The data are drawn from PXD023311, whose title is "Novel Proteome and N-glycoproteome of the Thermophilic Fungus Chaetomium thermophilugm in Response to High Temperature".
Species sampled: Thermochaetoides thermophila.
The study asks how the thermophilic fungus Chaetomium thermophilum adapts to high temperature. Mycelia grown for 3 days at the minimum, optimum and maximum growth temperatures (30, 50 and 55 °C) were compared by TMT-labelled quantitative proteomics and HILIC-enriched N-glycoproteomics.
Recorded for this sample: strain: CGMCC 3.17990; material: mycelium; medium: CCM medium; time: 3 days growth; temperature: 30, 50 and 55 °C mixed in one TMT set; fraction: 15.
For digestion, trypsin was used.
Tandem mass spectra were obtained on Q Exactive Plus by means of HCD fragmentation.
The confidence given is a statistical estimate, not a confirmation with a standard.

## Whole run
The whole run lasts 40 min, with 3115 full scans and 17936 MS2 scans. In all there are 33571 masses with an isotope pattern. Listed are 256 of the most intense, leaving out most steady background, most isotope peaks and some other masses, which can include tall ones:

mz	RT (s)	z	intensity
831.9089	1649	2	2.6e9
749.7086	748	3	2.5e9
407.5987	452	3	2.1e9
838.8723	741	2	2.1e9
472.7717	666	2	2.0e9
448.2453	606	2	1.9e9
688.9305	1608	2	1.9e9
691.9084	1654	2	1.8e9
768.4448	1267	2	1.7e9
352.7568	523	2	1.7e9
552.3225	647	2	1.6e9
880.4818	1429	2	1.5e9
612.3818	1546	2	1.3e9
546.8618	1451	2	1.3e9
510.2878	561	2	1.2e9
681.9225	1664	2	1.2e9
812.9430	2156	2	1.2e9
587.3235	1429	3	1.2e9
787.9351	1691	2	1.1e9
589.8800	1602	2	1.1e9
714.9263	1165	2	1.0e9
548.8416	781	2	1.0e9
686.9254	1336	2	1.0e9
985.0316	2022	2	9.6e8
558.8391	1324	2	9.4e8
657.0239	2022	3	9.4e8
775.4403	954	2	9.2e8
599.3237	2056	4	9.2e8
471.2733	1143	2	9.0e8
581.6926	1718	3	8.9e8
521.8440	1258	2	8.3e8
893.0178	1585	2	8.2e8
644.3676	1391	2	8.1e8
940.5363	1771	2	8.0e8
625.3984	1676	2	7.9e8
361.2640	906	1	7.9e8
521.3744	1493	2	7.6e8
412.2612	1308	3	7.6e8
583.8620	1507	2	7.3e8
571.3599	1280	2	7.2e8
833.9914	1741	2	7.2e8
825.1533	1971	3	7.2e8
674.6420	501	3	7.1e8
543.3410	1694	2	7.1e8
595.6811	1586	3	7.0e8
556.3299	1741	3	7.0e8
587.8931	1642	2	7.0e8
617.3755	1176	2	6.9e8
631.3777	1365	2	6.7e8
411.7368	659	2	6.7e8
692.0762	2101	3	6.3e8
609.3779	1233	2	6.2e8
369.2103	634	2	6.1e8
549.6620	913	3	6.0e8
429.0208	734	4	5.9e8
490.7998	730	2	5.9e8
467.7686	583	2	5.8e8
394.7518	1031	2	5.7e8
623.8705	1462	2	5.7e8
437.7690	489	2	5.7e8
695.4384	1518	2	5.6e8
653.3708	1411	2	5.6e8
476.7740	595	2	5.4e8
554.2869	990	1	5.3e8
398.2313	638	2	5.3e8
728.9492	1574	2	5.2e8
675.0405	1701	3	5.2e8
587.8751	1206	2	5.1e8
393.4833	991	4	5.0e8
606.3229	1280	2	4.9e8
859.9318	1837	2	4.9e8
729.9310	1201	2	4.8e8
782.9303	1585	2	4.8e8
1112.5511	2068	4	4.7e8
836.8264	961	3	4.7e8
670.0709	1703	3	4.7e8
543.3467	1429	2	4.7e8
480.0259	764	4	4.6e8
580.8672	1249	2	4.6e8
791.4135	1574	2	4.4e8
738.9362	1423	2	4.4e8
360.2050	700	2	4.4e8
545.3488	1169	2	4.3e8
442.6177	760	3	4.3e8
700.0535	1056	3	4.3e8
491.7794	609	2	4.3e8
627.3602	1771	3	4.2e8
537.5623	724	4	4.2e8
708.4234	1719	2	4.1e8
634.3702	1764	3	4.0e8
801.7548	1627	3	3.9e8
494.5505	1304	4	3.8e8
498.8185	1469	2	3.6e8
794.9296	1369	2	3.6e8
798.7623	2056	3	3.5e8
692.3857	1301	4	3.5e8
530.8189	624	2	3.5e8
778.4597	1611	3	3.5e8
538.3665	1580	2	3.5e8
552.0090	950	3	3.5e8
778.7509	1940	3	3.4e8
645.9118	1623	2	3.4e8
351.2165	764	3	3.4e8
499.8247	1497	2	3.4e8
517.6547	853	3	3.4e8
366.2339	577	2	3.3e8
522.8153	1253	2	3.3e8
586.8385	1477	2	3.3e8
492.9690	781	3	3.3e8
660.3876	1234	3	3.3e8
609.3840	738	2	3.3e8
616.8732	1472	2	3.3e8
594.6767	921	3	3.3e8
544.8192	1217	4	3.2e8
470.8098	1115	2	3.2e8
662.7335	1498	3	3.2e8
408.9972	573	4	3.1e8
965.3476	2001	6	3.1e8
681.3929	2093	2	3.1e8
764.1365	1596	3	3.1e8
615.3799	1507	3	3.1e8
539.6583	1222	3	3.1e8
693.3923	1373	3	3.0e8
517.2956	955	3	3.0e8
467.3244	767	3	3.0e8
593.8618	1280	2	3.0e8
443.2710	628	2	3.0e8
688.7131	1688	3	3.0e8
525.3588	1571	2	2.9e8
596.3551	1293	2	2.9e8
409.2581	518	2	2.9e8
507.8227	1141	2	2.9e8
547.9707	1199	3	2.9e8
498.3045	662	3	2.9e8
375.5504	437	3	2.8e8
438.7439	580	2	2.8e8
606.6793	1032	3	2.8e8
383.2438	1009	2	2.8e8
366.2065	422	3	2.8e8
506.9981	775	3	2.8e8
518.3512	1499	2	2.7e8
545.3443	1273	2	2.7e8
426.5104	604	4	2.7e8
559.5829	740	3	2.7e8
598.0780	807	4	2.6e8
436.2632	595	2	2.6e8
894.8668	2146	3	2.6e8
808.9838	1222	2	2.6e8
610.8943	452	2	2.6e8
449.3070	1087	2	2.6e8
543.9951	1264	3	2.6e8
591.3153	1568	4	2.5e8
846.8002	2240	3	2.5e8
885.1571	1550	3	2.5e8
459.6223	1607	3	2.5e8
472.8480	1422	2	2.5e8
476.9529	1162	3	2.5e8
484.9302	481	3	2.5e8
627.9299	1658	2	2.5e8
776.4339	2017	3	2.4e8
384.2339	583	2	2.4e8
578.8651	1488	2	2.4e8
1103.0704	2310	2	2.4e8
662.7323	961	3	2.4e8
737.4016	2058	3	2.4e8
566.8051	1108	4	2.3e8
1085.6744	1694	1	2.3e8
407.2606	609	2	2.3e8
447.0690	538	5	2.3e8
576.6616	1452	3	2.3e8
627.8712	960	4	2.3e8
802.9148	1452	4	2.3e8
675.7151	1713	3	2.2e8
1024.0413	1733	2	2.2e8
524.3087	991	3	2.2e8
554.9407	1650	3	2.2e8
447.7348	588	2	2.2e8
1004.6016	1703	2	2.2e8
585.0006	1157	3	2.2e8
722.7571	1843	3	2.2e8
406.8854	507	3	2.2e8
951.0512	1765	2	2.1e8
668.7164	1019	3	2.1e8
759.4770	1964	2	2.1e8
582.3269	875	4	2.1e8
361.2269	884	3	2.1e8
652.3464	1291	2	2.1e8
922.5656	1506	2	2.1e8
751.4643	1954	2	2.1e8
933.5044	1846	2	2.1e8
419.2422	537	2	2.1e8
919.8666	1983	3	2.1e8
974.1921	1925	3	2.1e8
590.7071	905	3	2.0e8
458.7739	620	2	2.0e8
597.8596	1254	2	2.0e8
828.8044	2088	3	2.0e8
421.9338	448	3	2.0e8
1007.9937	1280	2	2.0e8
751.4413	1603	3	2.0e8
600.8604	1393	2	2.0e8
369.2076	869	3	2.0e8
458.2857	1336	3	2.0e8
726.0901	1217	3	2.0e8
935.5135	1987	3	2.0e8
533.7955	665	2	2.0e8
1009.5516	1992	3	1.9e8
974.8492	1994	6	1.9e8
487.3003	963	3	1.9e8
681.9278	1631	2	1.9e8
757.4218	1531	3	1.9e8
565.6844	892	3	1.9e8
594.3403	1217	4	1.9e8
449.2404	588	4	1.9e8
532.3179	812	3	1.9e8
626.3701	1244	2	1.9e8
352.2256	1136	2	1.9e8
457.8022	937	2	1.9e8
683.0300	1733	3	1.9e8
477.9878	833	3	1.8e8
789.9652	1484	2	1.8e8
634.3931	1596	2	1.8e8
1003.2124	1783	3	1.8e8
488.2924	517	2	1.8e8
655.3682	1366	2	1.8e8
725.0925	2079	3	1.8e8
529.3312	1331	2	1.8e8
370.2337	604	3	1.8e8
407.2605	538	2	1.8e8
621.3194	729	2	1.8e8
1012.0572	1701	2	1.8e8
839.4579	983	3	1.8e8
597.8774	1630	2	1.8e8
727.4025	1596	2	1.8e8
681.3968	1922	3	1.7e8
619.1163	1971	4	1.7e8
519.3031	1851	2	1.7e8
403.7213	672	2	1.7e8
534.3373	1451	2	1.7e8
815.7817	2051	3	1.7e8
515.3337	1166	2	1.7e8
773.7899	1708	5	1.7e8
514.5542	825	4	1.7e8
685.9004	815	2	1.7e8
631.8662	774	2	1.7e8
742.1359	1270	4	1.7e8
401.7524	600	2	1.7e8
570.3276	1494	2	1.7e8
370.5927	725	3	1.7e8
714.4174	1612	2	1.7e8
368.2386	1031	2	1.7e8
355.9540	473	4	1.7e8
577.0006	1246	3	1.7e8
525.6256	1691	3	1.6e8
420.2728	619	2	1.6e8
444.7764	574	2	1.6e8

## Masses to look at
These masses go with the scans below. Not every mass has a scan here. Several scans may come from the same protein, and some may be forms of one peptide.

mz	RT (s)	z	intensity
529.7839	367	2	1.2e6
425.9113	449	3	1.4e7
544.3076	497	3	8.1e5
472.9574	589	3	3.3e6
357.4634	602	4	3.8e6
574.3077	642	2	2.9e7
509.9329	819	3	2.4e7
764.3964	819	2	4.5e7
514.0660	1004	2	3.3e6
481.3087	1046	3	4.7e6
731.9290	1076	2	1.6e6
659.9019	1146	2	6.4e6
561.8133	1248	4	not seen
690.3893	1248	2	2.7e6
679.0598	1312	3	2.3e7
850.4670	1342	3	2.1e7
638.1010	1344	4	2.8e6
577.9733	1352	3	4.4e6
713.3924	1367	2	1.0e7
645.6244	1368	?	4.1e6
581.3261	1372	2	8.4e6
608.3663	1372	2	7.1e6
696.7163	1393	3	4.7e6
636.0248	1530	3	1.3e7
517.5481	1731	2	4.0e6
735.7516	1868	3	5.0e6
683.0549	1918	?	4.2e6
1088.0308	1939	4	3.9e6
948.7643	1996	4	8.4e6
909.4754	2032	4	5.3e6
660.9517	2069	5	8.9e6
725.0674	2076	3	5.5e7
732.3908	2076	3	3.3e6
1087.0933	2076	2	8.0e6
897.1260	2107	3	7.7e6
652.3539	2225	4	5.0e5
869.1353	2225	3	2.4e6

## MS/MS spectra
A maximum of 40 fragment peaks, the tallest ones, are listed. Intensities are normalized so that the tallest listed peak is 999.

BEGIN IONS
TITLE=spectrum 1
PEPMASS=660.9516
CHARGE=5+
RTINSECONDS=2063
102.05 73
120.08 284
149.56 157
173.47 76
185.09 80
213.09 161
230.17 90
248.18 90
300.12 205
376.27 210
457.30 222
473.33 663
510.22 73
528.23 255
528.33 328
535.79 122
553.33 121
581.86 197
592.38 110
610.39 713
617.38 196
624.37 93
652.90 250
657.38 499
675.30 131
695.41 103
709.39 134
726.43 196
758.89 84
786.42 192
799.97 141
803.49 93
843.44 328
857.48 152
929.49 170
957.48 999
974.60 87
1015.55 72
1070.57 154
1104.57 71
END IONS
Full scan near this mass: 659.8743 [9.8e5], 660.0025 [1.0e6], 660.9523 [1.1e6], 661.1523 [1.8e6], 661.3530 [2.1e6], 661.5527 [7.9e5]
Candidate: unknown

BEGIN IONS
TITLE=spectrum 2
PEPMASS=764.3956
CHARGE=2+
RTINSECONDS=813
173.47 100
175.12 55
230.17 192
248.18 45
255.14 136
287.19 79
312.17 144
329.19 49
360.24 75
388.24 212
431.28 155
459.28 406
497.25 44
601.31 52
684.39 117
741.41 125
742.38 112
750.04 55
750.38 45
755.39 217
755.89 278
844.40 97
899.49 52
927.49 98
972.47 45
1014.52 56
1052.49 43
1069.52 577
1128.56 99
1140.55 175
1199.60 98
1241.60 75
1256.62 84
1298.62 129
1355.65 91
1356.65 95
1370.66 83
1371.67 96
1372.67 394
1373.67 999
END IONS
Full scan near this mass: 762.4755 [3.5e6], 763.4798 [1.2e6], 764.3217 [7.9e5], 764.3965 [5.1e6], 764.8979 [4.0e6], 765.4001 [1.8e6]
Candidate: [TMT6plex]-GTAPQGWSNAGPR
Estimated confidence: secure
Other possibilities: none close
From: Carboxypeptidase (CTHT_0061740, G0SFE3, Chaetomium thermophilum)
Labelled peaks: 175.12 y1, 230.17 tag ion, 255.14 y2-NH3, 287.19 b1, 312.17 y3-NH3, 329.19 y3, 360.24 a2, 388.24 b2, 431.28 a3, 459.28 b3, 497.25 y5-NH3, 601.31 y6, 684.39 b5, 741.41 b6, 755.39 precursor-H2O^2+, 755.89 precursor-NH3^2+, 844.40 y8, 899.49 a7, 927.49 b7, 972.47 y9, 1014.52 b8, 1052.49 y10-NH3, 1069.52 y10, 1128.56 b9, 1140.55 y11, 1199.60 b10, 1241.60 y12, 1256.62 b11

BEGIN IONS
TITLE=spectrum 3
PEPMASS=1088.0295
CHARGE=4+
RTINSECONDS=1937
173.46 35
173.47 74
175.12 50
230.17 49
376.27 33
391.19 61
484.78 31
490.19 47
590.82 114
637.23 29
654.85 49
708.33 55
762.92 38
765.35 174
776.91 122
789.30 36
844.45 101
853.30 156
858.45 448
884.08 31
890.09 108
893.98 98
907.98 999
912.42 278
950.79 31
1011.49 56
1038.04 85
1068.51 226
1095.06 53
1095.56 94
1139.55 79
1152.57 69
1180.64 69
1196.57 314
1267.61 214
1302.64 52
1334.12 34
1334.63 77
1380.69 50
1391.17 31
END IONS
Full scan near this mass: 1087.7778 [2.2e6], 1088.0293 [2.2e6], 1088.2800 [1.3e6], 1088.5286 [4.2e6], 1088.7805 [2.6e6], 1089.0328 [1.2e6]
Candidate: [TMT6plex]-LGFQHRPDQPFYVPYNDM[Oxidation]TDLSTLAGAGVFGSMVSER at M+1
Estimated confidence: secure
Other possibilities: none close
From: Carboxypeptidase (CTHT_0061740, G0SFE3, Chaetomium thermophilum)
Labelled peaks: 175.12 y1, 230.17 tag ion, 391.19 y3, 484.78 b6^2+, 490.19 internal PYND, 590.82 b8^2+, 637.23 internal PYNDM[Oxidation], 654.85 b9^2+, 708.33 y6, 765.35 y7, 776.91 b11^2+, 858.45 b12^2+, 907.98 b13^2+, 912.42 y8, 1011.49 y9, 1038.04 b15^2+, 1068.51 y10, 1095.06 b16^2+, 1095.56 b16^2+ iso1, 1139.55 y11, 1152.57 b17^2+, 1180.64 b8, 1196.57 y12, 1267.61 y13, 1334.12 b20^2+, 1334.63 b20^2+ iso1, 1380.69 y14

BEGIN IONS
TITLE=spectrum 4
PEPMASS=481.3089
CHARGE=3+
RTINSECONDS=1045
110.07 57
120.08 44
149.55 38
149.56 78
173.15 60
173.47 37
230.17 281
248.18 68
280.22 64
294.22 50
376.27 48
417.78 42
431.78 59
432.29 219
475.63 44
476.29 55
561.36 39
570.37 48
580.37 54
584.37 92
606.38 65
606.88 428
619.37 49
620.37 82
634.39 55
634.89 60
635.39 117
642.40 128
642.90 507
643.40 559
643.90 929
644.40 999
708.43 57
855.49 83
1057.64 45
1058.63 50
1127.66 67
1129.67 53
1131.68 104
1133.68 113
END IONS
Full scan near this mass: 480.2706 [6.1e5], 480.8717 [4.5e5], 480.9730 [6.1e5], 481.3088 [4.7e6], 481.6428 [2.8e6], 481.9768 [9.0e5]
Candidate: no reliable match

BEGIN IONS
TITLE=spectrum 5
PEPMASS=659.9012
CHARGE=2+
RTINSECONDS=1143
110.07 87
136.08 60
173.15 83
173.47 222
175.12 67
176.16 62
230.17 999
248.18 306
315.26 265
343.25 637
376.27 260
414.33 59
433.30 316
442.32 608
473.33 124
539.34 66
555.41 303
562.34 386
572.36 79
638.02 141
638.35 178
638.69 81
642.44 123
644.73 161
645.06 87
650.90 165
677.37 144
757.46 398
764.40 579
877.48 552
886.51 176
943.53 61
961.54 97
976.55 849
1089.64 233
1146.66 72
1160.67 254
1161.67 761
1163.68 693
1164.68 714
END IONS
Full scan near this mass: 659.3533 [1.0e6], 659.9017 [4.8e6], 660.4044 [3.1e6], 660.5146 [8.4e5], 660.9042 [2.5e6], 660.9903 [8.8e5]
Candidate: [TMT6plex]-IVISDEGK[TMT6plex]
Estimated confidence: secure
Other possibilities: none close
From: chitin synthase (CTHT_0030070, G0S3N9, Chaetomium thermophilum)
Labelled peaks: 230.17 tag ion, 315.26 a1, 343.25 b1, 376.27 y1, 414.33 a2, 433.30 y2, 442.32 b2, 555.41 b3, 562.34 y3, 642.44 b4, 650.90 precursor-H2O^2+, 677.37 y4, 757.46 b5, 764.40 y5, 877.48 y6, 886.51 b6, 943.53 b7, 976.55 y7

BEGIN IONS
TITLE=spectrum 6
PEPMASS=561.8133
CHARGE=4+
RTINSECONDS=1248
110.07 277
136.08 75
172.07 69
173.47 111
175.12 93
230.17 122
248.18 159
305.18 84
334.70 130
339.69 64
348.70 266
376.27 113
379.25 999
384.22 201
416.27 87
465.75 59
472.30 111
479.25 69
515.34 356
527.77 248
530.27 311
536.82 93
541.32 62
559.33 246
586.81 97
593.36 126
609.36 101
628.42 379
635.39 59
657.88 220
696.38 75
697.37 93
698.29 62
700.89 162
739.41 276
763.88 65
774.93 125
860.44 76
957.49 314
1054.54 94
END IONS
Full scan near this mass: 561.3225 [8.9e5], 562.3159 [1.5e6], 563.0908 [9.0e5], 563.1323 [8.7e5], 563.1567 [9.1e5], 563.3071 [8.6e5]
Candidate: [TMT6plex]-ELSHAYEILSDPQK[TMT6plex]R
Estimated confidence: secure
Other possibilities: none close
From: Mitochondrial protein import protein mas5-like protein (CTHT_0067190, G0SGQ5, Chaetomium thermophilum)
Labelled peaks: 110.07 imm(H), 136.08 imm(Y), 175.12 y1, 230.17 tag ion, 339.69 b4-H2O^2+, 348.70 b4^2+, 379.25 y4^2+, 384.22 b5^2+, 465.75 b6^2+, 472.30 b2, 530.27 b7^2+, 536.82 y7^2+, 541.32 b3-H2O, 559.33 b3, 586.81 b8^2+, 593.36 y8^2+, 657.88 y9^2+, 696.38 b4, 739.41 y10^2+, 774.93 y11^2+

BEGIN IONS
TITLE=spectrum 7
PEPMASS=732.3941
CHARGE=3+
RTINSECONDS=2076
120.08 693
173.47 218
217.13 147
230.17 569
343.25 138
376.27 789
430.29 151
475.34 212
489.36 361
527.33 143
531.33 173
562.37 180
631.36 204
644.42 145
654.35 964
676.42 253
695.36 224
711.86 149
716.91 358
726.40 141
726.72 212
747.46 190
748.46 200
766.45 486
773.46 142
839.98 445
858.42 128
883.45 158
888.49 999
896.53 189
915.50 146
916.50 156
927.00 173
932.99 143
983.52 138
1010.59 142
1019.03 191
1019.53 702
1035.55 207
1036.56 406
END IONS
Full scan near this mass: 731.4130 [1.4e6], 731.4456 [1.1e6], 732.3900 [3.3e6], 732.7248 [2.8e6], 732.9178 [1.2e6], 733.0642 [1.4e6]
Candidate: no confident match

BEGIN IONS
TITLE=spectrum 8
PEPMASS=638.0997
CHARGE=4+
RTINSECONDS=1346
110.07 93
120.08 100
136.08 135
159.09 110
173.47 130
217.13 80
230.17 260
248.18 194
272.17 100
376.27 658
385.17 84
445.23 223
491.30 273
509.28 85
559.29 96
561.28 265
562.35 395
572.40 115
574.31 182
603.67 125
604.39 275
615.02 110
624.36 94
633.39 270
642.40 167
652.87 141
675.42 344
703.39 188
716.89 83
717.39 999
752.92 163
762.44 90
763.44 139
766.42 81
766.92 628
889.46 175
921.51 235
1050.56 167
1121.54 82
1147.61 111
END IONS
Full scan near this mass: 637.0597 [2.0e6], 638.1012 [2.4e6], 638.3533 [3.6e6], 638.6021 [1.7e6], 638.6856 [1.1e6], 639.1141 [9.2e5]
Candidate: [TMT6plex]-VDDK[TMT6plex]PAYGEVPGTEAWK[TMT6plex]
Estimated confidence: secure
Other possibilities: none close
From: Uncharacterized protein (CTHT_0054380, G0SBQ2, Chaetomium thermophilum)
Labelled peaks: 136.08 imm(Y), 159.09 imm(W), 230.17 tag ion, 376.27 y1, 385.17 internal PGTE, 509.28 y7^2+, 559.29 b3, 562.35 y2, 624.36 b7^2+, 633.39 y3, 652.87 b8^2+, 717.39 b9^2+, 762.44 y4, 766.92 b10^2+

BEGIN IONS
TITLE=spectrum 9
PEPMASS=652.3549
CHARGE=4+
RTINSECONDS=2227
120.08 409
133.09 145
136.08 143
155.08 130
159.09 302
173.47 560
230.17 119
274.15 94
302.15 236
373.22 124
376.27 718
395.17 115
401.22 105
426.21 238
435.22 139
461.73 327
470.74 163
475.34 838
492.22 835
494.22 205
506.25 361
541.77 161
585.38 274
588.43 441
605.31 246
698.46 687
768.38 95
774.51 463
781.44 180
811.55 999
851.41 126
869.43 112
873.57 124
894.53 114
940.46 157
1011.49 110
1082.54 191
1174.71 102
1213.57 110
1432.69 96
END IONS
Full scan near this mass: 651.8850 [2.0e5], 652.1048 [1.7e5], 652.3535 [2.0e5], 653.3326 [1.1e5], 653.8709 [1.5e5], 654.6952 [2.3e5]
Candidate: [TMT6plex]-EM[Oxidation]VYTAAAMFAPGFVWLVK[TMT6plex] at M+1
Estimated confidence: secure
Other possibilities: none close
From: Putative 37S ribosomal protein (CTHT_0066870, G0SGM5, Chaetomium thermophilum)
Labelled peaks: 120.08 imm(F), 136.08 imm(Y), 155.08 internal PG, 159.09 imm(W), 230.17 tag ion, 302.15 internal PGF, 376.27 y1, 401.22 internal PGFV, 475.34 y2, 506.25 b2, 588.43 y3, 605.31 b3, 768.38 b4, 774.51 y4, 851.41 b5-H2O, 869.43 b5, 873.57 y5, 940.46 b6, 1011.49 b7, 1082.54 b8, 1174.71 y8, 1213.57 b9

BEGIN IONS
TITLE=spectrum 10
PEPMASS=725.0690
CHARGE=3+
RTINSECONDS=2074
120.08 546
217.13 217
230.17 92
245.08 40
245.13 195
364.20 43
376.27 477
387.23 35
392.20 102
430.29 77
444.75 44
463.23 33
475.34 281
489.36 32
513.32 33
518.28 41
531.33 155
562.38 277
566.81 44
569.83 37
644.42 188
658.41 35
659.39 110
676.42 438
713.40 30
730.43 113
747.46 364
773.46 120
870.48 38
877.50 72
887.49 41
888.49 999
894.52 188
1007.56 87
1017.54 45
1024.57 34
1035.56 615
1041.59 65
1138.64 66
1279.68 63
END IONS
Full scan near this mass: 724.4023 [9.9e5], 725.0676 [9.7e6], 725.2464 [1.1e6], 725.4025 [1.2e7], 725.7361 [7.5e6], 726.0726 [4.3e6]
Candidate: [TMT6plex]-TVTLEDFPFFANSVK[TMT6plex]
Estimated confidence: secure
Other possibilities: none close
From: Autophagy-related protein 3 (CTHT_0011910, G0S107, Chaetomium thermophilum)
Labelled peaks: 120.08 imm(F), 217.13 internal FP-CO, 230.17 tag ion, 245.08 internal ED, 245.13 internal FP, 376.27 y1, 392.20 internal FPF, 430.29 b2, 463.23 internal PFFA, 475.34 y2, 513.32 b3-H2O, 531.33 b3, 562.38 y3, 569.83 y8^2+, 644.42 b4, 658.41 y4-H2O, 659.39 y4-NH3, 676.42 y4, 730.43 y5-NH3, 747.46 y5, 773.46 b5, 870.48 b6-H2O, 877.50 y6-NH3, 888.49 b6, 894.52 y6, 1007.56 a7, 1017.54 b7-H2O, 1024.57 y7-NH3, 1035.56 b7, 1041.59 y7, 1138.64 y8, 1279.68 b9

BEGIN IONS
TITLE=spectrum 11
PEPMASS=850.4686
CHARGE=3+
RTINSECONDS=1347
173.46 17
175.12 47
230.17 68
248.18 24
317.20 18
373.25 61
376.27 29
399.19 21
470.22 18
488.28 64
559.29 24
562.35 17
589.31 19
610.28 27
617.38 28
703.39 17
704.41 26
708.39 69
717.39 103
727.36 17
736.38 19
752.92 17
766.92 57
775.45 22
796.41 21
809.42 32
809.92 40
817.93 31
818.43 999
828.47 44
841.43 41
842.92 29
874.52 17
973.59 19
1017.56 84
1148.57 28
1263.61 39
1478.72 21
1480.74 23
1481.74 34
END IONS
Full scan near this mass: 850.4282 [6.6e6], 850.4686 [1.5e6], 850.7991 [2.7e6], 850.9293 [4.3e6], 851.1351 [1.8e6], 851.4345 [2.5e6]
The same neutral mass as scan 8, in a different charge state and at about the same time. Recurring here: scan 8's b3, b9^2+, b10^2+, y1 and y2.
Candidate: [TMT6plex]-VDDK[TMT6plex]PAYGEVPGTEAWK[TMT6plex]
Estimated confidence: probable
Other possibilities: none close
From: Uncharacterized protein (CTHT_0054380, G0SBQ2, Chaetomium thermophilum)
Labelled peaks: 230.17 tag ion, 317.20 y3^2+, 376.27 y1, 559.29 b3, 562.35 y2, 708.39 b9-H2O^2+, 717.39 b9^2+, 766.92 b10^2+, 1017.56 y7
Probably co-isolated: [TMT6plex]-STGNFM[Oxidation]TLDDVVR (2+, m/z 850.43): 175.12 y1, 373.25 y3, 488.28 y4, 589.31 b4, 736.38 b5

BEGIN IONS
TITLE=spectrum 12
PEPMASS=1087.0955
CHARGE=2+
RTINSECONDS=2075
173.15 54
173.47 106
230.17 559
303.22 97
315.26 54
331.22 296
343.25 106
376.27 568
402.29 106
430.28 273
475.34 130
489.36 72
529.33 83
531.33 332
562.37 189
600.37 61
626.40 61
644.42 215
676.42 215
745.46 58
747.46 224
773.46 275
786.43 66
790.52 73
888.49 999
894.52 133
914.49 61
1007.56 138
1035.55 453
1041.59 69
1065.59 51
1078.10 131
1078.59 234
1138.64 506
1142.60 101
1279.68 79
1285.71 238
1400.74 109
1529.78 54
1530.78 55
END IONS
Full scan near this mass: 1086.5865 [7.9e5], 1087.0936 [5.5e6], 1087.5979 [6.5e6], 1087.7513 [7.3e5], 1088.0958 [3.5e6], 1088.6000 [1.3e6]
Same neutral mass as scan 10, in a different charge state and at about the same time. The peaks in common include scan 10's y1, y2, y3, y4, y5, y6, y7 and y8.
Candidate: [TMT6plex]-TVTLEDFPFFANSVK[TMT6plex]
Estimated confidence: secure
Other possibilities: none close
From: Autophagy-related protein 3 (CTHT_0011910, G0S107, Chaetomium thermophilum)
Labelled peaks: 230.17 tag ion, 303.22 a1, 331.22 b1, 376.27 y1, 402.29 a2, 430.28 b2, 475.34 y2, 531.33 b3, 562.37 y3, 626.40 b4-H2O, 644.42 b4, 676.42 y4, 745.46 a5, 747.46 y5, 773.46 b5, 888.49 b6, 894.52 y6, 1007.56 a7, 1035.55 b7, 1041.59 y7, 1078.10 precursor-H2O^2+, 1078.59 precursor-NH3^2+, 1138.64 y8, 1279.68 b9, 1285.71 y9, 1400.74 y10, 1529.78 y11, 1530.78 y11 iso1

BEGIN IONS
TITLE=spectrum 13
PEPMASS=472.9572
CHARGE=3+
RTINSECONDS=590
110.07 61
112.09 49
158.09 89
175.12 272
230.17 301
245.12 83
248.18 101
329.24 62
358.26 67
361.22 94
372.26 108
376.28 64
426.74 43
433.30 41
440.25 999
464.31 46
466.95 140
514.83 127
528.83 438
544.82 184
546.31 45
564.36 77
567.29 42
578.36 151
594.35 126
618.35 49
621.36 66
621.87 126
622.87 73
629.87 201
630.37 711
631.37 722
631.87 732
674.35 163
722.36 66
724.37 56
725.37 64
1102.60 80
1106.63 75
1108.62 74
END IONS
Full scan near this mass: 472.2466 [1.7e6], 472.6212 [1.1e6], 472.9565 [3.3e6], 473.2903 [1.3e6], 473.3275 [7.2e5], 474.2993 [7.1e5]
Candidate: [TMT6plex]-VGK[TMT6plex]PSEVSR
Estimated confidence: secure
Other possibilities: none close
From: chitin synthase (CTHT_0030070, G0S3N9, Chaetomium thermophilum)
Labelled peaks: 112.09 imm(R-NH3), 158.09 y1-NH3, 175.12 y1, 230.17 tag ion, 245.12 y2-NH3, 329.24 b1, 358.26 a2, 361.22 y3, 372.26 b3^2+, 464.31 b5^2+, 466.95 precursor-H2O^3+, 528.83 b6^2+, 544.82 y8^2+, 578.36 b7^2+, 621.87 b8^2+, 674.35 y6

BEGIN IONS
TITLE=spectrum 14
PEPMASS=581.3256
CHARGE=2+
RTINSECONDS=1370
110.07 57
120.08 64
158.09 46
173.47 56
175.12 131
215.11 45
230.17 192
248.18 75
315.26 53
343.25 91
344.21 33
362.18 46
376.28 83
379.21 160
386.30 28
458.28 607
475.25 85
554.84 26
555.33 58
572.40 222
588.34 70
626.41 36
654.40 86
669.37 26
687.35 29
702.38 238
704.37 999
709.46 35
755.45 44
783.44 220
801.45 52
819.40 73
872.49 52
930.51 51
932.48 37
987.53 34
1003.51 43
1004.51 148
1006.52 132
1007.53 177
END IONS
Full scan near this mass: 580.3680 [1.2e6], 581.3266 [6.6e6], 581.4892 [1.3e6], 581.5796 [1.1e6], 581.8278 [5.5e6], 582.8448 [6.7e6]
Candidate: [TMT6plex]-LDPVEFGR
Estimated confidence: secure
Other possibilities: none close
From: Peptidyl-prolyl cis-trans isomerase-like 1 (CTHT_0059490, G0SES0, Chaetomium thermophilum)
Labelled peaks: 120.08 imm(F), 158.09 y1-NH3, 175.12 y1, 215.11 y2-NH3, 230.17 tag ion, 315.26 a1, 343.25 b1, 362.18 y3-NH3, 379.21 y3, 458.28 b2, 555.33 b3, 626.41 a4, 654.40 b4, 687.35 y6-NH3, 704.37 y6, 755.45 a5, 783.44 b5, 819.40 y7, 930.51 b6, 987.53 b7

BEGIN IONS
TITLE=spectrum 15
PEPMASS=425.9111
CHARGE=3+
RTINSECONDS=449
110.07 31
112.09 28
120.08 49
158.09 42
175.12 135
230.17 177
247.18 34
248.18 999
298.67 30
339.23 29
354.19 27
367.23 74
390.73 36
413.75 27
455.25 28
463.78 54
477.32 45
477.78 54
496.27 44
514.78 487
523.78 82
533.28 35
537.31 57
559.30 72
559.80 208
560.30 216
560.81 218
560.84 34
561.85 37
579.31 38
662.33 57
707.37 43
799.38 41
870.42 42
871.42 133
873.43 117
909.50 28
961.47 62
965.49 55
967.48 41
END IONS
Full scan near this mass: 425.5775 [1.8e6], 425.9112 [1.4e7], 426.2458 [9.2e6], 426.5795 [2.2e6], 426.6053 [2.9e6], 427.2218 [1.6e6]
Candidate: [TMT6plex]-HEHALGRAR
Estimated confidence: uncertain
Other possibilities: none close
From: t-SNARE coiled-coil homology domain-containing protein (CTHT_0004340, G0RZV4, Chaetomium thermophilum), if the peptide is right
Labelled peaks: 110.07 imm(H), 112.09 imm(R-NH3), 158.09 y1-NH3, 175.12 y1, 230.17 tag ion, 339.23 a1, 367.23 b1, 390.73 y7^2+, 455.25 y8^2+, 496.27 b2, 909.50 y8

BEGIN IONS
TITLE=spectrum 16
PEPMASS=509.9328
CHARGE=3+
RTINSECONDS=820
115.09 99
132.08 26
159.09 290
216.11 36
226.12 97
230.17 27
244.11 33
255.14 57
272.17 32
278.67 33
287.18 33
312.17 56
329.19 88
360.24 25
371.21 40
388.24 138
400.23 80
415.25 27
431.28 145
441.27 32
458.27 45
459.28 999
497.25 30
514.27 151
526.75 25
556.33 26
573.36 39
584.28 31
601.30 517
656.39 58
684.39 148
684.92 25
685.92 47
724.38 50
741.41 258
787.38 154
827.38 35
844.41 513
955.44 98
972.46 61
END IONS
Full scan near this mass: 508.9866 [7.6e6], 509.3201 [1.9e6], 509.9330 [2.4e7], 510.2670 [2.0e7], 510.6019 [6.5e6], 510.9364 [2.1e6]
Same neutral mass as scan 2, at another charge and at about the same time. Shared peaks include that scan's b2, b3, b5, b6, y3, y6, y8 and y9.
Candidate: [TMT6plex]-GTAPQGWSNAGPR
Estimated confidence: secure
Other possibilities: none close
From: Carboxypeptidase (CTHT_0061740, G0SFE3, Chaetomium thermophilum)
Labelled peaks: 159.09 imm(W), 216.11 internal GW-CO, 226.12 internal PQ, 230.17 tag ion, 244.11 internal GW, 255.14 y2-NH3, 272.17 y2, 312.17 y3-NH3, 329.19 y3, 360.24 a2, 388.24 b2, 400.23 y4, 431.28 a3, 441.27 b3-H2O, 459.28 b3, 497.25 y5-NH3, 514.27 y5, 526.75 y10-NH3^2+, 556.33 b4, 584.28 y6-NH3, 601.30 y6, 656.39 a5, 684.39 b5, 724.38 b6-NH3, 741.41 b6, 787.38 y7, 827.38 y8-NH3, 844.41 y8, 955.44 y9-NH3, 972.46 y9

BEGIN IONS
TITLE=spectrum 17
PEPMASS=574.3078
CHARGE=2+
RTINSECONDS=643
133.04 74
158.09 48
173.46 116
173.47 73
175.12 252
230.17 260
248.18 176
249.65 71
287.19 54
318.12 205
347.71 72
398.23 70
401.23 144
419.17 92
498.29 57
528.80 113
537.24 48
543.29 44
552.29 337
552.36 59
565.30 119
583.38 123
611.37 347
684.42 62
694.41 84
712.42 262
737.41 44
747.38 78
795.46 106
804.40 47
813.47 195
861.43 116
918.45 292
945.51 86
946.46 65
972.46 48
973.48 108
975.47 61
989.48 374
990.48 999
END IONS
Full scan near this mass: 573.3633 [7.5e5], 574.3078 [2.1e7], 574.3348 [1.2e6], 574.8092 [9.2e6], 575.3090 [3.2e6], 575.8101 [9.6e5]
Candidate: [TMT6plex]-GGGPLTTC[Carbamidomethyl]R
Estimated confidence: secure
Other possibilities: none close
From: DUF1996 domain-containing protein (CTHT_0027450, G0S751, Chaetomium thermophilum)
Labelled peaks: 133.04 imm(C(cam)), 158.09 y1-NH3, 175.12 y1, 230.17 tag ion, 287.19 b1, 318.12 y2-NH3, 401.23 b3, 419.17 y3-NH3, 498.29 b4, 537.24 y4, 565.30 precursor-H2O^2+, 583.38 a5, 611.37 b5, 684.42 a6, 694.41 b6-H2O, 712.42 b6, 747.38 y6, 795.46 b7-H2O, 804.40 y7, 813.47 b7, 861.43 y8

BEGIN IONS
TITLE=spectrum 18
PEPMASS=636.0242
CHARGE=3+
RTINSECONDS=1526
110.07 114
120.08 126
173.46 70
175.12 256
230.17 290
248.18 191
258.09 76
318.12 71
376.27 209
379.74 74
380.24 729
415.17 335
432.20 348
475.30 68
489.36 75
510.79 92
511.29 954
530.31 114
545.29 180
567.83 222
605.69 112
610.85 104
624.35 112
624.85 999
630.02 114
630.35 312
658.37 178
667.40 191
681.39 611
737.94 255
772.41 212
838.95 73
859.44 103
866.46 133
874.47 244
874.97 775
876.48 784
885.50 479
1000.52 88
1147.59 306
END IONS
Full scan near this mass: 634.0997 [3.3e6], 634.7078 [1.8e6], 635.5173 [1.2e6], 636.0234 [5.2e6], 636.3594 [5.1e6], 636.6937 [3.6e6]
Candidate: [TMT6plex]-K[TMT6plex]GDFDLNLLPC[Carbamidomethyl]R
Estimated confidence: secure
Other possibilities: none close
From: Histone acetyltransferase type B catalytic subunit (CTHT_0069790, G0SHF0, Chaetomium thermophilum)
Labelled peaks: 120.08 imm(F), 175.12 y1, 230.17 tag ion, 258.09 internal PC[Carbamidomethyl], 318.12 y2-NH3, 380.24 b3^2+, 415.17 y3-NH3, 432.20 y3, 511.29 b5^2+, 545.29 y4, 567.83 b6^2+, 624.85 b7^2+, 630.02 precursor-H2O^3+, 630.35 precursor-NH3^3+, 658.37 y5, 681.39 b8^2+, 737.94 b9^2+, 772.41 y6, 885.50 y7, 1000.52 y8, 1147.59 y9

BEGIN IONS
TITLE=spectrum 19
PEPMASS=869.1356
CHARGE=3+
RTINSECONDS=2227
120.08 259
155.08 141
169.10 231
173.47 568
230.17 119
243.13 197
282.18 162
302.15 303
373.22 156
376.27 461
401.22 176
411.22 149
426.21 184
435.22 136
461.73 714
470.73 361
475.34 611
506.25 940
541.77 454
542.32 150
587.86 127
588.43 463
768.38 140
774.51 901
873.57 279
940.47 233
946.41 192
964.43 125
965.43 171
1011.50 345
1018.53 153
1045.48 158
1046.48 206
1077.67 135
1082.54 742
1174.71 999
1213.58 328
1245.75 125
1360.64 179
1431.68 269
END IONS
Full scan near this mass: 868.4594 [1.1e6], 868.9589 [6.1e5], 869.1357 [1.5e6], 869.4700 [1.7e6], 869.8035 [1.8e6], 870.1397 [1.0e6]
Candidate: [TMT6plex]-EM[Oxidation]VYTAAAMFAPGFVWLVK[TMT6plex]
Estimated confidence: secure
Other possibilities: none close
From: Putative 37S ribosomal protein (CTHT_0066870, G0SGM5, Chaetomium thermophilum)
Labelled peaks: 120.08 imm(F), 155.08 internal PG, 169.10 internal AP, 230.17 tag ion, 302.15 internal PGF, 376.27 y1, 401.22 internal PGFV, 475.34 y2, 587.86 y8^2+, 588.43 y3, 768.38 b4, 774.51 y4, 873.57 y5, 940.47 b6, 1011.50 b7, 1018.53 b8-CH4SO, 1077.67 y7, 1082.54 b8, 1174.71 y8, 1213.58 b9, 1245.75 y9, 1360.64 b10, 1431.68 b11

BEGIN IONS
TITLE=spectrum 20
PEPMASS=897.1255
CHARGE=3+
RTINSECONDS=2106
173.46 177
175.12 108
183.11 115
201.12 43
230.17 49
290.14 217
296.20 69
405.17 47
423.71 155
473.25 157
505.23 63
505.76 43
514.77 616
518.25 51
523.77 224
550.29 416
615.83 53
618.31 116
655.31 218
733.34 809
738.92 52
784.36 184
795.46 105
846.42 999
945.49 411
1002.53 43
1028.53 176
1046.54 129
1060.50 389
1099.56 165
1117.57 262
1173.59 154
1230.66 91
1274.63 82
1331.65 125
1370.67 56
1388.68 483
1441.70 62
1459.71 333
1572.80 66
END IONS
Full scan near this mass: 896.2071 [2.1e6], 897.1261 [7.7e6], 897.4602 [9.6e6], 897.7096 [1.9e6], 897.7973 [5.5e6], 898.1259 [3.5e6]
Candidate: [TMT6plex]-C[Carbamidomethyl]DIDLVTALAGGTIYIEHLDDR
Estimated confidence: secure
Other possibilities: none close
From: Mitochondrial protein import protein mas5-like protein (CTHT_0067190, G0SGQ5, Chaetomium thermophilum)
Labelled peaks: 175.12 y1, 183.11 internal VT-H2O, 201.12 internal VT, 230.17 tag ion, 290.14 y2, 405.17 y3, 505.23 b2, 518.25 y4, 618.31 b3, 655.31 y5, 733.34 b4, 784.36 y6, 846.42 b5, 945.49 b6, 1028.53 b7-H2O, 1046.54 b7, 1060.50 y8, 1099.56 b8-H2O, 1117.57 b8, 1173.59 y9, 1230.66 b9, 1274.63 y10, 1331.65 y11, 1370.67 y12-H2O, 1388.68 y12, 1441.70 y13-H2O, 1459.71 y13, 1572.80 y14

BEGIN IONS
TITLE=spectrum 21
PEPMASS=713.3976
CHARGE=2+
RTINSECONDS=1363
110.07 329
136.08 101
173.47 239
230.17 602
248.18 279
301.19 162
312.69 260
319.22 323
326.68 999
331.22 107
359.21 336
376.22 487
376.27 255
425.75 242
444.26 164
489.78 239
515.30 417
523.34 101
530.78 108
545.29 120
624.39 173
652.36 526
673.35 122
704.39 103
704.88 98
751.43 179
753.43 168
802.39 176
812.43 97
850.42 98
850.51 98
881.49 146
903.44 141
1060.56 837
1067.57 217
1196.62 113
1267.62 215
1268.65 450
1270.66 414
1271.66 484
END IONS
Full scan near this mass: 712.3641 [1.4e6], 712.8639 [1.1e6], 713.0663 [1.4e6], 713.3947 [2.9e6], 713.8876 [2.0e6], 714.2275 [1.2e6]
Candidate: [TMT6plex]-EWQETFK[TMT6plex]
Estimated confidence: probable
Other possibilities: none close
From: mitogen-activated protein kinase (CTHT_0016570, G0S2A7, Chaetomium thermophilum)
Labelled peaks: 230.17 tag ion, 331.22 a1, 359.21 b1, 376.27 y1, 523.34 y2, 545.29 b2, 624.39 y3, 673.35 b3, 704.39 precursor-H2O^2+, 704.88 precursor-NH3^2+, 753.43 y4, 802.39 b4, 881.49 y5, 903.44 b5, 1067.57 y6

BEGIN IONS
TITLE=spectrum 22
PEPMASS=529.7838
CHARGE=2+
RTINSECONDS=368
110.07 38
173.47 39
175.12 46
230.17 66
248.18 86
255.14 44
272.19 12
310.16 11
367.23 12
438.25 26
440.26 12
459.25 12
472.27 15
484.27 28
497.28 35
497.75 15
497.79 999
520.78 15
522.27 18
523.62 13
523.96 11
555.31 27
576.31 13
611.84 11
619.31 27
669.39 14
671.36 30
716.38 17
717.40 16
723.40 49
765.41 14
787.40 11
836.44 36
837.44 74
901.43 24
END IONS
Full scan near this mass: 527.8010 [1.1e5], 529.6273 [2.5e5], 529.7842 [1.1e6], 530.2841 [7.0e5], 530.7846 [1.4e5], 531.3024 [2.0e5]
Candidate: [TMT6plex]-GQGM[Oxidation]PAPR
Estimated confidence: probable
Other possibilities: none close
From: Mitochondrial protein import protein mas5-like protein (CTHT_0067190, G0SGQ5, Chaetomium thermophilum)
Labelled peaks: 175.12 y1, 230.17 tag ion, 255.14 y2-NH3, 440.26 y4, 472.27 b3, 497.79 precursor-CH4SO^2+, 520.78 precursor-H2O^2+, 555.31 b4-CH4SO, 619.31 b4, 723.40 b6-CH4SO, 787.40 b6

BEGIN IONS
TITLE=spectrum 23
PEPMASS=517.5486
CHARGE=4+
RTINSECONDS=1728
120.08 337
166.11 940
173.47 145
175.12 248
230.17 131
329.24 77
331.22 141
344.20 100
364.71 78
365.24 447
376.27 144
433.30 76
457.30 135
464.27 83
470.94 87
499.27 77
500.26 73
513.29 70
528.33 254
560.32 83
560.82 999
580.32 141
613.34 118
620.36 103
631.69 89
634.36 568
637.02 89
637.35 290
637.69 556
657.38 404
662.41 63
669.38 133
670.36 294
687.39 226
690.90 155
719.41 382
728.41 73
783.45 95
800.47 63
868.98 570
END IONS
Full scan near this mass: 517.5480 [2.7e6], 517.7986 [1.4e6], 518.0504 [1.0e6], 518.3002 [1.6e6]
Candidate: not identified

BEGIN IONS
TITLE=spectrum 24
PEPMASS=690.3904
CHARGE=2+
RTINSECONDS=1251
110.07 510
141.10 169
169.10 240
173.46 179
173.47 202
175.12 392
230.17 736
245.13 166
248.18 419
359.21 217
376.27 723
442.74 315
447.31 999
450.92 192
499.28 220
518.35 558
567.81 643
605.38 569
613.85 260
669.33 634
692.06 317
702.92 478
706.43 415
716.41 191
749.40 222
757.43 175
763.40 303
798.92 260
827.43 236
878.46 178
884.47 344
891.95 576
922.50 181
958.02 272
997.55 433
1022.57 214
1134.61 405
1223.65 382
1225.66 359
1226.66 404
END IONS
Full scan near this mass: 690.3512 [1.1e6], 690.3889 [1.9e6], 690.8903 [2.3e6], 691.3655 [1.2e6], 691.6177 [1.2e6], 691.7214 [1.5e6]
Candidate: [TMT6plex]-EVVEAYATIR
Estimated confidence: favoured
Other possibilities: none close
From: chitin synthase (CTHT_0030070, G0S3N9, Chaetomium thermophilum), if the peptide is right
Labelled peaks: 175.12 y1, 230.17 tag ion, 359.21 b1, 757.43 b5, 922.50 y8

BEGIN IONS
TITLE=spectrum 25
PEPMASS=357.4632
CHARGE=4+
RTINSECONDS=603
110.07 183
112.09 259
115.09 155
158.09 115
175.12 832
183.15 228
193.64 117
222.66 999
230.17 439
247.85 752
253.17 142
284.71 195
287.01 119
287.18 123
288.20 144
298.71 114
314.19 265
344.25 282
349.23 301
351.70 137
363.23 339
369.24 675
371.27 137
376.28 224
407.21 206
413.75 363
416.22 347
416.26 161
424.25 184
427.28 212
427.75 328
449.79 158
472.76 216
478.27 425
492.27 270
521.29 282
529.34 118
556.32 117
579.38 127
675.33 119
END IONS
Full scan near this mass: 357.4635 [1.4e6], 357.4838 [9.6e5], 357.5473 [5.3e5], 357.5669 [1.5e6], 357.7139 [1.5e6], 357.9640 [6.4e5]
Candidate: [TMT6plex]-RPIEEELRR
Estimated confidence: secure
Other possibilities: none close
From: Uncharacterized protein (CTHT_0039060, G0S3V9, Chaetomium thermophilum)
Labelled peaks: 112.09 imm(R-NH3), 158.09 y1-NH3, 175.12 y1, 193.64 b1^2+, 222.66 y3^2+, 230.17 tag ion, 287.18 y4^2+, 298.71 b3^2+, 314.19 y2-NH3, 351.70 y5^2+, 363.23 b4^2+, 407.21 y6-H2O^2+, 416.22 y6^2+, 427.28 y3-NH3, 427.75 b5^2+, 472.76 y7^2+, 492.27 b6^2+, 521.29 y8^2+, 556.32 y4-NH3, 579.38 b3-NH3

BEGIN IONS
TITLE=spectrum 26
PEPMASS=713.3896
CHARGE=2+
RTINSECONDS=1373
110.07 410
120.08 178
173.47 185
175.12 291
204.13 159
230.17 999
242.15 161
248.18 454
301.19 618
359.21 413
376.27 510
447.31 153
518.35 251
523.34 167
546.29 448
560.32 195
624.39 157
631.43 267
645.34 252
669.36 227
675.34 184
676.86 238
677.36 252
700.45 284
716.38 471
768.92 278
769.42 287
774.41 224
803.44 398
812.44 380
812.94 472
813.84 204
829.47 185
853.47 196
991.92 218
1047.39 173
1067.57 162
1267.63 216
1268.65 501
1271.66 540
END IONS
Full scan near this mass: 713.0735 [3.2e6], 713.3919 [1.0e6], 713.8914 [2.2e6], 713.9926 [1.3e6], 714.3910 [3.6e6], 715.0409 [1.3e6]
Same precursor as scan 21 and at about the same time. Shared peaks include that scan's b1, y1, y2, y3 and y6.
Candidate: [TMT6plex]-EWQETFK[TMT6plex]
Estimated confidence: probable
Other possibilities: none close
From: mitogen-activated protein kinase (CTHT_0016570, G0S2A7, Chaetomium thermophilum)
Labelled peaks: 120.08 imm(F), 230.17 tag ion, 359.21 b1, 376.27 y1, 523.34 y2, 624.39 y3, 1067.57 y6

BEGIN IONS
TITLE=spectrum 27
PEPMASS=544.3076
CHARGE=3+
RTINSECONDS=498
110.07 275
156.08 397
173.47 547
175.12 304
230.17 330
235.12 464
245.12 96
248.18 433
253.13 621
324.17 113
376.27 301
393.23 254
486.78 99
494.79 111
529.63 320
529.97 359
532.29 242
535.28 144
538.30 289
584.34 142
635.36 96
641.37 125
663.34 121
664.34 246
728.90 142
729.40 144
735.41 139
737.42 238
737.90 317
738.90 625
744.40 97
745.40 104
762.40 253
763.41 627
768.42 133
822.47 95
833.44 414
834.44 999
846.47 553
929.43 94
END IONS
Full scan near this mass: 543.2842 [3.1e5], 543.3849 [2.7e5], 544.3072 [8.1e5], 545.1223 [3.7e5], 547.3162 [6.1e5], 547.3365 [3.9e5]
Candidate: [TMT6plex]-TNSPRPTIATTSR
Estimated confidence: probable
Other possibilities: none close
From: Pumilio homology domain family member 3 (CTHT_0023280, G0S4R7, Chaetomium thermophilum)
Labelled peaks: 175.12 y1, 230.17 tag ion, 245.12 y2-NH3, 393.23 b5^2+, 532.29 b3, 535.28 y5, 538.30 precursor-H2O^3+, 584.34 b9^2+, 728.90 b12^2+, 729.40 b12^2+ iso1, 768.42 b5-NH3, 846.47 y8

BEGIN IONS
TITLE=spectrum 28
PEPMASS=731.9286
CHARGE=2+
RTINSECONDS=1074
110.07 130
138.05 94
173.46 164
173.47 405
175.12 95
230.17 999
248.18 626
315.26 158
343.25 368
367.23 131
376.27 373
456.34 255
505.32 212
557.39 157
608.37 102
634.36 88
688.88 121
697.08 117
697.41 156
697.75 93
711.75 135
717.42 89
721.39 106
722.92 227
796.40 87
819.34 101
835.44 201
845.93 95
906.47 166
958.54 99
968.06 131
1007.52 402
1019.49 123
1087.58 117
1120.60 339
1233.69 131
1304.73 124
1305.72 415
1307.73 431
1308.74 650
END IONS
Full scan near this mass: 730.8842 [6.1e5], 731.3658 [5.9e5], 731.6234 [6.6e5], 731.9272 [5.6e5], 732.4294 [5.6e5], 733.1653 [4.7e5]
Candidate: [TMT6plex]-LLTANSEEK[TMT6plex]
Estimated confidence: secure
Other possibilities: none close
From: Pumilio homology domain family member 3 (CTHT_0023280, G0S4R7, Chaetomium thermophilum)
Labelled peaks: 230.17 tag ion, 315.26 a1, 343.25 b1, 376.27 y1, 456.34 b2, 505.32 y2, 557.39 b3, 634.36 y3, 721.39 y4, 722.92 precursor-H2O^2+, 835.44 y5, 906.47 y6, 958.54 b7, 1007.52 y7, 1087.58 b8, 1120.60 y8

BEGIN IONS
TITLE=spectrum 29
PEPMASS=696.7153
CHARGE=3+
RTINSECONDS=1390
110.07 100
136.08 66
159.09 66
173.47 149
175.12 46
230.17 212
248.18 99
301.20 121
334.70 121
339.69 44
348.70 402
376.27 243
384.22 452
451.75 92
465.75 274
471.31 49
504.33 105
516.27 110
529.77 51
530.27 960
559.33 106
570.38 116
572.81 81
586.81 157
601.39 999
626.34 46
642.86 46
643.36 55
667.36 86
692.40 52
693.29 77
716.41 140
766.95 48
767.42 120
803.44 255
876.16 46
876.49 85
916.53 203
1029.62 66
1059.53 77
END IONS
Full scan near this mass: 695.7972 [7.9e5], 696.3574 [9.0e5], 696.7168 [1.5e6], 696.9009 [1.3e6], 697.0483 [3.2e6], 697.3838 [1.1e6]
Against scan 6, this peptide measures about 156.10 Da lighter. Recurring here: that scan's b3, b4^2+, b5^2+, b6^2+, b7^2+ and b8^2+. Moved by the same mass, divided by the ion's charge: that scan's y4^2+ to 301.20 (y3^2+ here).
Candidate: [TMT6plex]-ELSHAYEILSDPQK[TMT6plex]
Estimated confidence: secure
Other possibilities: none close
From: Mitochondrial protein import protein mas5-like protein (CTHT_0067190, G0SGQ5, Chaetomium thermophilum)
Labelled peaks: 110.07 imm(H), 136.08 imm(Y), 230.17 tag ion, 301.20 y3^2+, 339.69 b4-H2O^2+, 348.70 b4^2+, 376.27 y1, 384.22 b5^2+, 465.75 b6^2+, 504.33 y2, 530.27 b7^2+, 559.33 b3, 586.81 b8^2+, 601.39 y3, 716.41 y4, 767.42 b5, 803.44 y5, 916.53 y6, 1029.62 y7, 1059.53 b7

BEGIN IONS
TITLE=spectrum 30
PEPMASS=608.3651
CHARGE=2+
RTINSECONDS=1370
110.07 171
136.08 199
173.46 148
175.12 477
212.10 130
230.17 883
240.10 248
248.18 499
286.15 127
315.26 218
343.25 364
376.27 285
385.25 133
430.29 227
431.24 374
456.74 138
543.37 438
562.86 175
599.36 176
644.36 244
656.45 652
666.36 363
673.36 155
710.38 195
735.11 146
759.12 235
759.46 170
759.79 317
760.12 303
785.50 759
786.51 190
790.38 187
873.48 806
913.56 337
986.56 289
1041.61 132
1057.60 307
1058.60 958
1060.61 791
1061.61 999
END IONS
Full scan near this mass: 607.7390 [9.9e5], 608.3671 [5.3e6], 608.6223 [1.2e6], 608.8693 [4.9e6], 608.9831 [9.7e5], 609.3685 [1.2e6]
Candidate: [TMT6plex]-LSLLEQQR
Estimated confidence: secure
Other possibilities: none close
From: t-SNARE coiled-coil homology domain-containing protein (CTHT_0004340, G0RZV4, Chaetomium thermophilum)
Labelled peaks: 175.12 y1, 230.17 tag ion, 286.15 y2-NH3, 315.26 a1, 343.25 b1, 430.29 b2, 431.24 y3, 543.37 b3, 599.36 precursor-H2O^2+, 656.45 b4, 673.36 y5, 785.50 b5, 873.48 y7, 913.56 b6, 1041.61 b7

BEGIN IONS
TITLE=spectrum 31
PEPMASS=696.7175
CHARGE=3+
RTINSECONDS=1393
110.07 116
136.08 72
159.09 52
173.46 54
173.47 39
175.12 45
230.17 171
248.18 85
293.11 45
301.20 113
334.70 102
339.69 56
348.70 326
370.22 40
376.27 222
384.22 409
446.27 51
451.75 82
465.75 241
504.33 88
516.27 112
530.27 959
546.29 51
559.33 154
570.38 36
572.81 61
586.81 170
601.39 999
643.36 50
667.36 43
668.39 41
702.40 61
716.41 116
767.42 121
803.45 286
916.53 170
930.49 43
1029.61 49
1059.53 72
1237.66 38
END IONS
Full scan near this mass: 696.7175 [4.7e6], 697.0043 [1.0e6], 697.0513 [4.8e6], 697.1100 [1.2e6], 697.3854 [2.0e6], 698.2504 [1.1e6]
The same precursor as scan 29 and at about the same time. Recurring here: that scan's y1, y2, y3, y3^2+, y4, y5, y6 and y7.
Candidate: [TMT6plex]-ELSHAYEILSDPQK[TMT6plex]
Estimated confidence: secure
Other possibilities: none close
From: Mitochondrial protein import protein mas5-like protein (CTHT_0067190, G0SGQ5, Chaetomium thermophilum)
Labelled peaks: 110.07 imm(H), 136.08 imm(Y), 230.17 tag ion, 293.11 internal YE, 301.20 y3^2+, 339.69 b4-H2O^2+, 348.70 b4^2+, 376.27 y1, 384.22 b5^2+, 465.75 b6^2+, 504.33 y2, 530.27 b7^2+, 559.33 b3, 586.81 b8^2+, 601.39 y3, 716.41 y4, 767.42 b5, 803.45 y5, 916.53 y6, 930.49 b6, 1029.61 y7, 1059.53 b7

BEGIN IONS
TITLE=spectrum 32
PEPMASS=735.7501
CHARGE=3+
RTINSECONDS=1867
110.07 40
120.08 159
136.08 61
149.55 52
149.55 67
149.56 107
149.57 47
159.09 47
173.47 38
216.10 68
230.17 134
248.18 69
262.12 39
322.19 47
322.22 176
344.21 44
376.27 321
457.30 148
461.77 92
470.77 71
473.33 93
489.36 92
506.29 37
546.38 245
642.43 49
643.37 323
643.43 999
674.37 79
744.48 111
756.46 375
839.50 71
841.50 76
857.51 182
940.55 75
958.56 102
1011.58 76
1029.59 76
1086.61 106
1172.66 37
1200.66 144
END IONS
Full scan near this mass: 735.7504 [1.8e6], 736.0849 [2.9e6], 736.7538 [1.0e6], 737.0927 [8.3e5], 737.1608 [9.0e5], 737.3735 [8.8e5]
Candidate: [TMT6plex]-NIWITTAGNFNTPGLK[TMT6plex]
Estimated confidence: secure
Other possibilities: none close
From: Amidohydrolase-related domain-containing protein (CTHT_0064560, G0SEQ2, Chaetomium thermophilum)
Labelled peaks: 120.08 imm(F), 159.09 imm(W), 216.10 internal NT, 230.17 tag ion, 262.12 internal NF, 322.22 y4^2+, 344.21 b1, 376.27 y1, 457.30 b2, 489.36 y2, 546.38 y3, 643.37 b3, 643.43 y4, 744.48 y5, 756.46 b4, 839.50 b5-H2O, 841.50 y6-NH3, 857.51 b5, 940.55 b6-H2O, 958.56 b6, 1011.58 b7-H2O, 1029.59 b7, 1086.61 b8, 1172.66 a9, 1200.66 b9

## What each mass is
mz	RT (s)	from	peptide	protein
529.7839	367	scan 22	[TMT6plex]-GQGM[Oxidation]PAPR	Mitochondrial protein import protein mas5-like protein (G0SGQ5)
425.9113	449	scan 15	[TMT6plex]-HEHALGRAR (only a guess)	t-SNARE coiled-coil homology domain-containing protein (G0RZV4), if the peptide is right
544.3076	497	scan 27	[TMT6plex]-TNSPRPTIATTSR	Pumilio homology domain family member 3 (G0S4R7)
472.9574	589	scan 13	[TMT6plex]-VGK[TMT6plex]PSEVSR	chitin synthase (G0S3N9)
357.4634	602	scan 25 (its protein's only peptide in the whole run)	[TMT6plex]-RPIEEELRR	Uncharacterized protein (G0S3V9) (rests on one peptide)
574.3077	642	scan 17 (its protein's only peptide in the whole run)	[TMT6plex]-GGGPLTTC[Carbamidomethyl]R	DUF1996 domain-containing protein (G0S751) (rests on one peptide)
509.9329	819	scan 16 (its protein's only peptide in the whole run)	[TMT6plex]-GTAPQGWSNAGPR	Carboxypeptidase (G0SFE3) (rests on one peptide)
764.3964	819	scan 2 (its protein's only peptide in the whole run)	[TMT6plex]-GTAPQGWSNAGPR	Carboxypeptidase (G0SFE3) (rests on one peptide)
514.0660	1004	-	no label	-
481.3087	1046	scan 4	no label	-
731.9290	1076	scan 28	[TMT6plex]-LLTANSEEK[TMT6plex]	Pumilio homology domain family member 3 (G0S4R7)
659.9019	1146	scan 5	[TMT6plex]-IVISDEGK[TMT6plex]	chitin synthase (G0S3N9)
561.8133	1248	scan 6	[TMT6plex]-ELSHAYEILSDPQK[TMT6plex]R	Mitochondrial protein import protein mas5-like protein (G0SGQ5)
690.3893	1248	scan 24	[TMT6plex]-EVVEAYATIR (uncertain)	chitin synthase (G0S3N9), if the peptide is right
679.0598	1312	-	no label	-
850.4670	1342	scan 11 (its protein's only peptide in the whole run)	[TMT6plex]-VDDK[TMT6plex]PAYGEVPGTEAWK[TMT6plex]	Uncharacterized protein (G0SBQ2) (rests on one peptide)
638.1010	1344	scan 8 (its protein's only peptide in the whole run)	[TMT6plex]-VDDK[TMT6plex]PAYGEVPGTEAWK[TMT6plex]	Uncharacterized protein (G0SBQ2) (rests on one peptide)
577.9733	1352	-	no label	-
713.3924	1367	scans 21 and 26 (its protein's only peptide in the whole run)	[TMT6plex]-EWQETFK[TMT6plex]	mitogen-activated protein kinase (G0S2A7) (rests on one peptide)
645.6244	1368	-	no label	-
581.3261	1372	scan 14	[TMT6plex]-LDPVEFGR	Peptidyl-prolyl cis-trans isomerase-like 1 (G0SES0)
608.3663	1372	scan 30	[TMT6plex]-LSLLEQQR	t-SNARE coiled-coil homology domain-containing protein (G0RZV4)
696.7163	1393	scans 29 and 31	[TMT6plex]-ELSHAYEILSDPQK[TMT6plex]	Mitochondrial protein import protein mas5-like protein (G0SGQ5)
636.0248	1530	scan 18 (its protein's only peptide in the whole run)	[TMT6plex]-K[TMT6plex]GDFDLNLLPC[Carbamidomethyl]R	Histone acetyltransferase type B catalytic subunit (G0SHF0) (rests on one peptide)
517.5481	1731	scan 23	no label	-
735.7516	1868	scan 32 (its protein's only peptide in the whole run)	[TMT6plex]-NIWITTAGNFNTPGLK[TMT6plex]	Amidohydrolase-related domain-containing protein (G0SEQ2) (rests on one peptide)
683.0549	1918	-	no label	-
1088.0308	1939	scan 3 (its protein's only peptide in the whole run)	[TMT6plex]-LGFQHRPDQPFYVPYNDM[Oxidation]TDLSTLAGAGVFGSMVSER at M+1	Carboxypeptidase (G0SFE3) (rests on one peptide)
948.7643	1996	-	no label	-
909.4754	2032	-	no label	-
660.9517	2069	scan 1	no label	-
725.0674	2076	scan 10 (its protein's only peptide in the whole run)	[TMT6plex]-TVTLEDFPFFANSVK[TMT6plex]	Autophagy-related protein 3 (G0S107) (rests on one peptide)
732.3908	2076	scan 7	no label	-
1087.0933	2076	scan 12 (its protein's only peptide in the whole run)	[TMT6plex]-TVTLEDFPFFANSVK[TMT6plex]	Autophagy-related protein 3 (G0S107) (rests on one peptide)
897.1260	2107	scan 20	[TMT6plex]-C[Carbamidomethyl]DIDLVTALAGGTIYIEHLDDR	Mitochondrial protein import protein mas5-like protein (G0SGQ5)
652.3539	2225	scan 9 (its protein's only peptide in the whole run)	[TMT6plex]-EM[Oxidation]VYTAAAMFAPGFVWLVK[TMT6plex] at M+1	Putative 37S ribosomal protein (G0SGM5) (rests on one peptide)
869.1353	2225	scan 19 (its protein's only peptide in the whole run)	[TMT6plex]-EM[Oxidation]VYTAAAMFAPGFVWLVK[TMT6plex]	Putative 37S ribosomal protein (G0SGM5) (rests on one peptide)

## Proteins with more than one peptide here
- Scans 2, 3 and 16: 2 peptides of Carboxypeptidase (CTHT_0061740, G0SFE3, Chaetomium thermophilum). These scans cover residues 455-491 and 549-561 of its 578 residues.
- Scans 5 and 13: 2 peptides of chitin synthase (CTHT_0030070, G0S3N9, Chaetomium thermophilum). These scans cover residues 1334-1342 and 1686-1693 of its 1874 residues. Scan 24 may belong here too.
- Scans 6, 20, 22, 29 and 31: 4 peptides of Mitochondrial protein import protein mas5-like protein (CTHT_0067190, G0SGQ5, Chaetomium thermophilum). These scans cover residues 50-64, 278-299 and 321-328 of its 415 residues.
- Scans 27 and 28: 2 peptides of Pumilio homology domain family member 3 (CTHT_0023280, G0S4R7, Chaetomium thermophilum). These scans cover residues 2-14 and 531-539 of its 866 residues.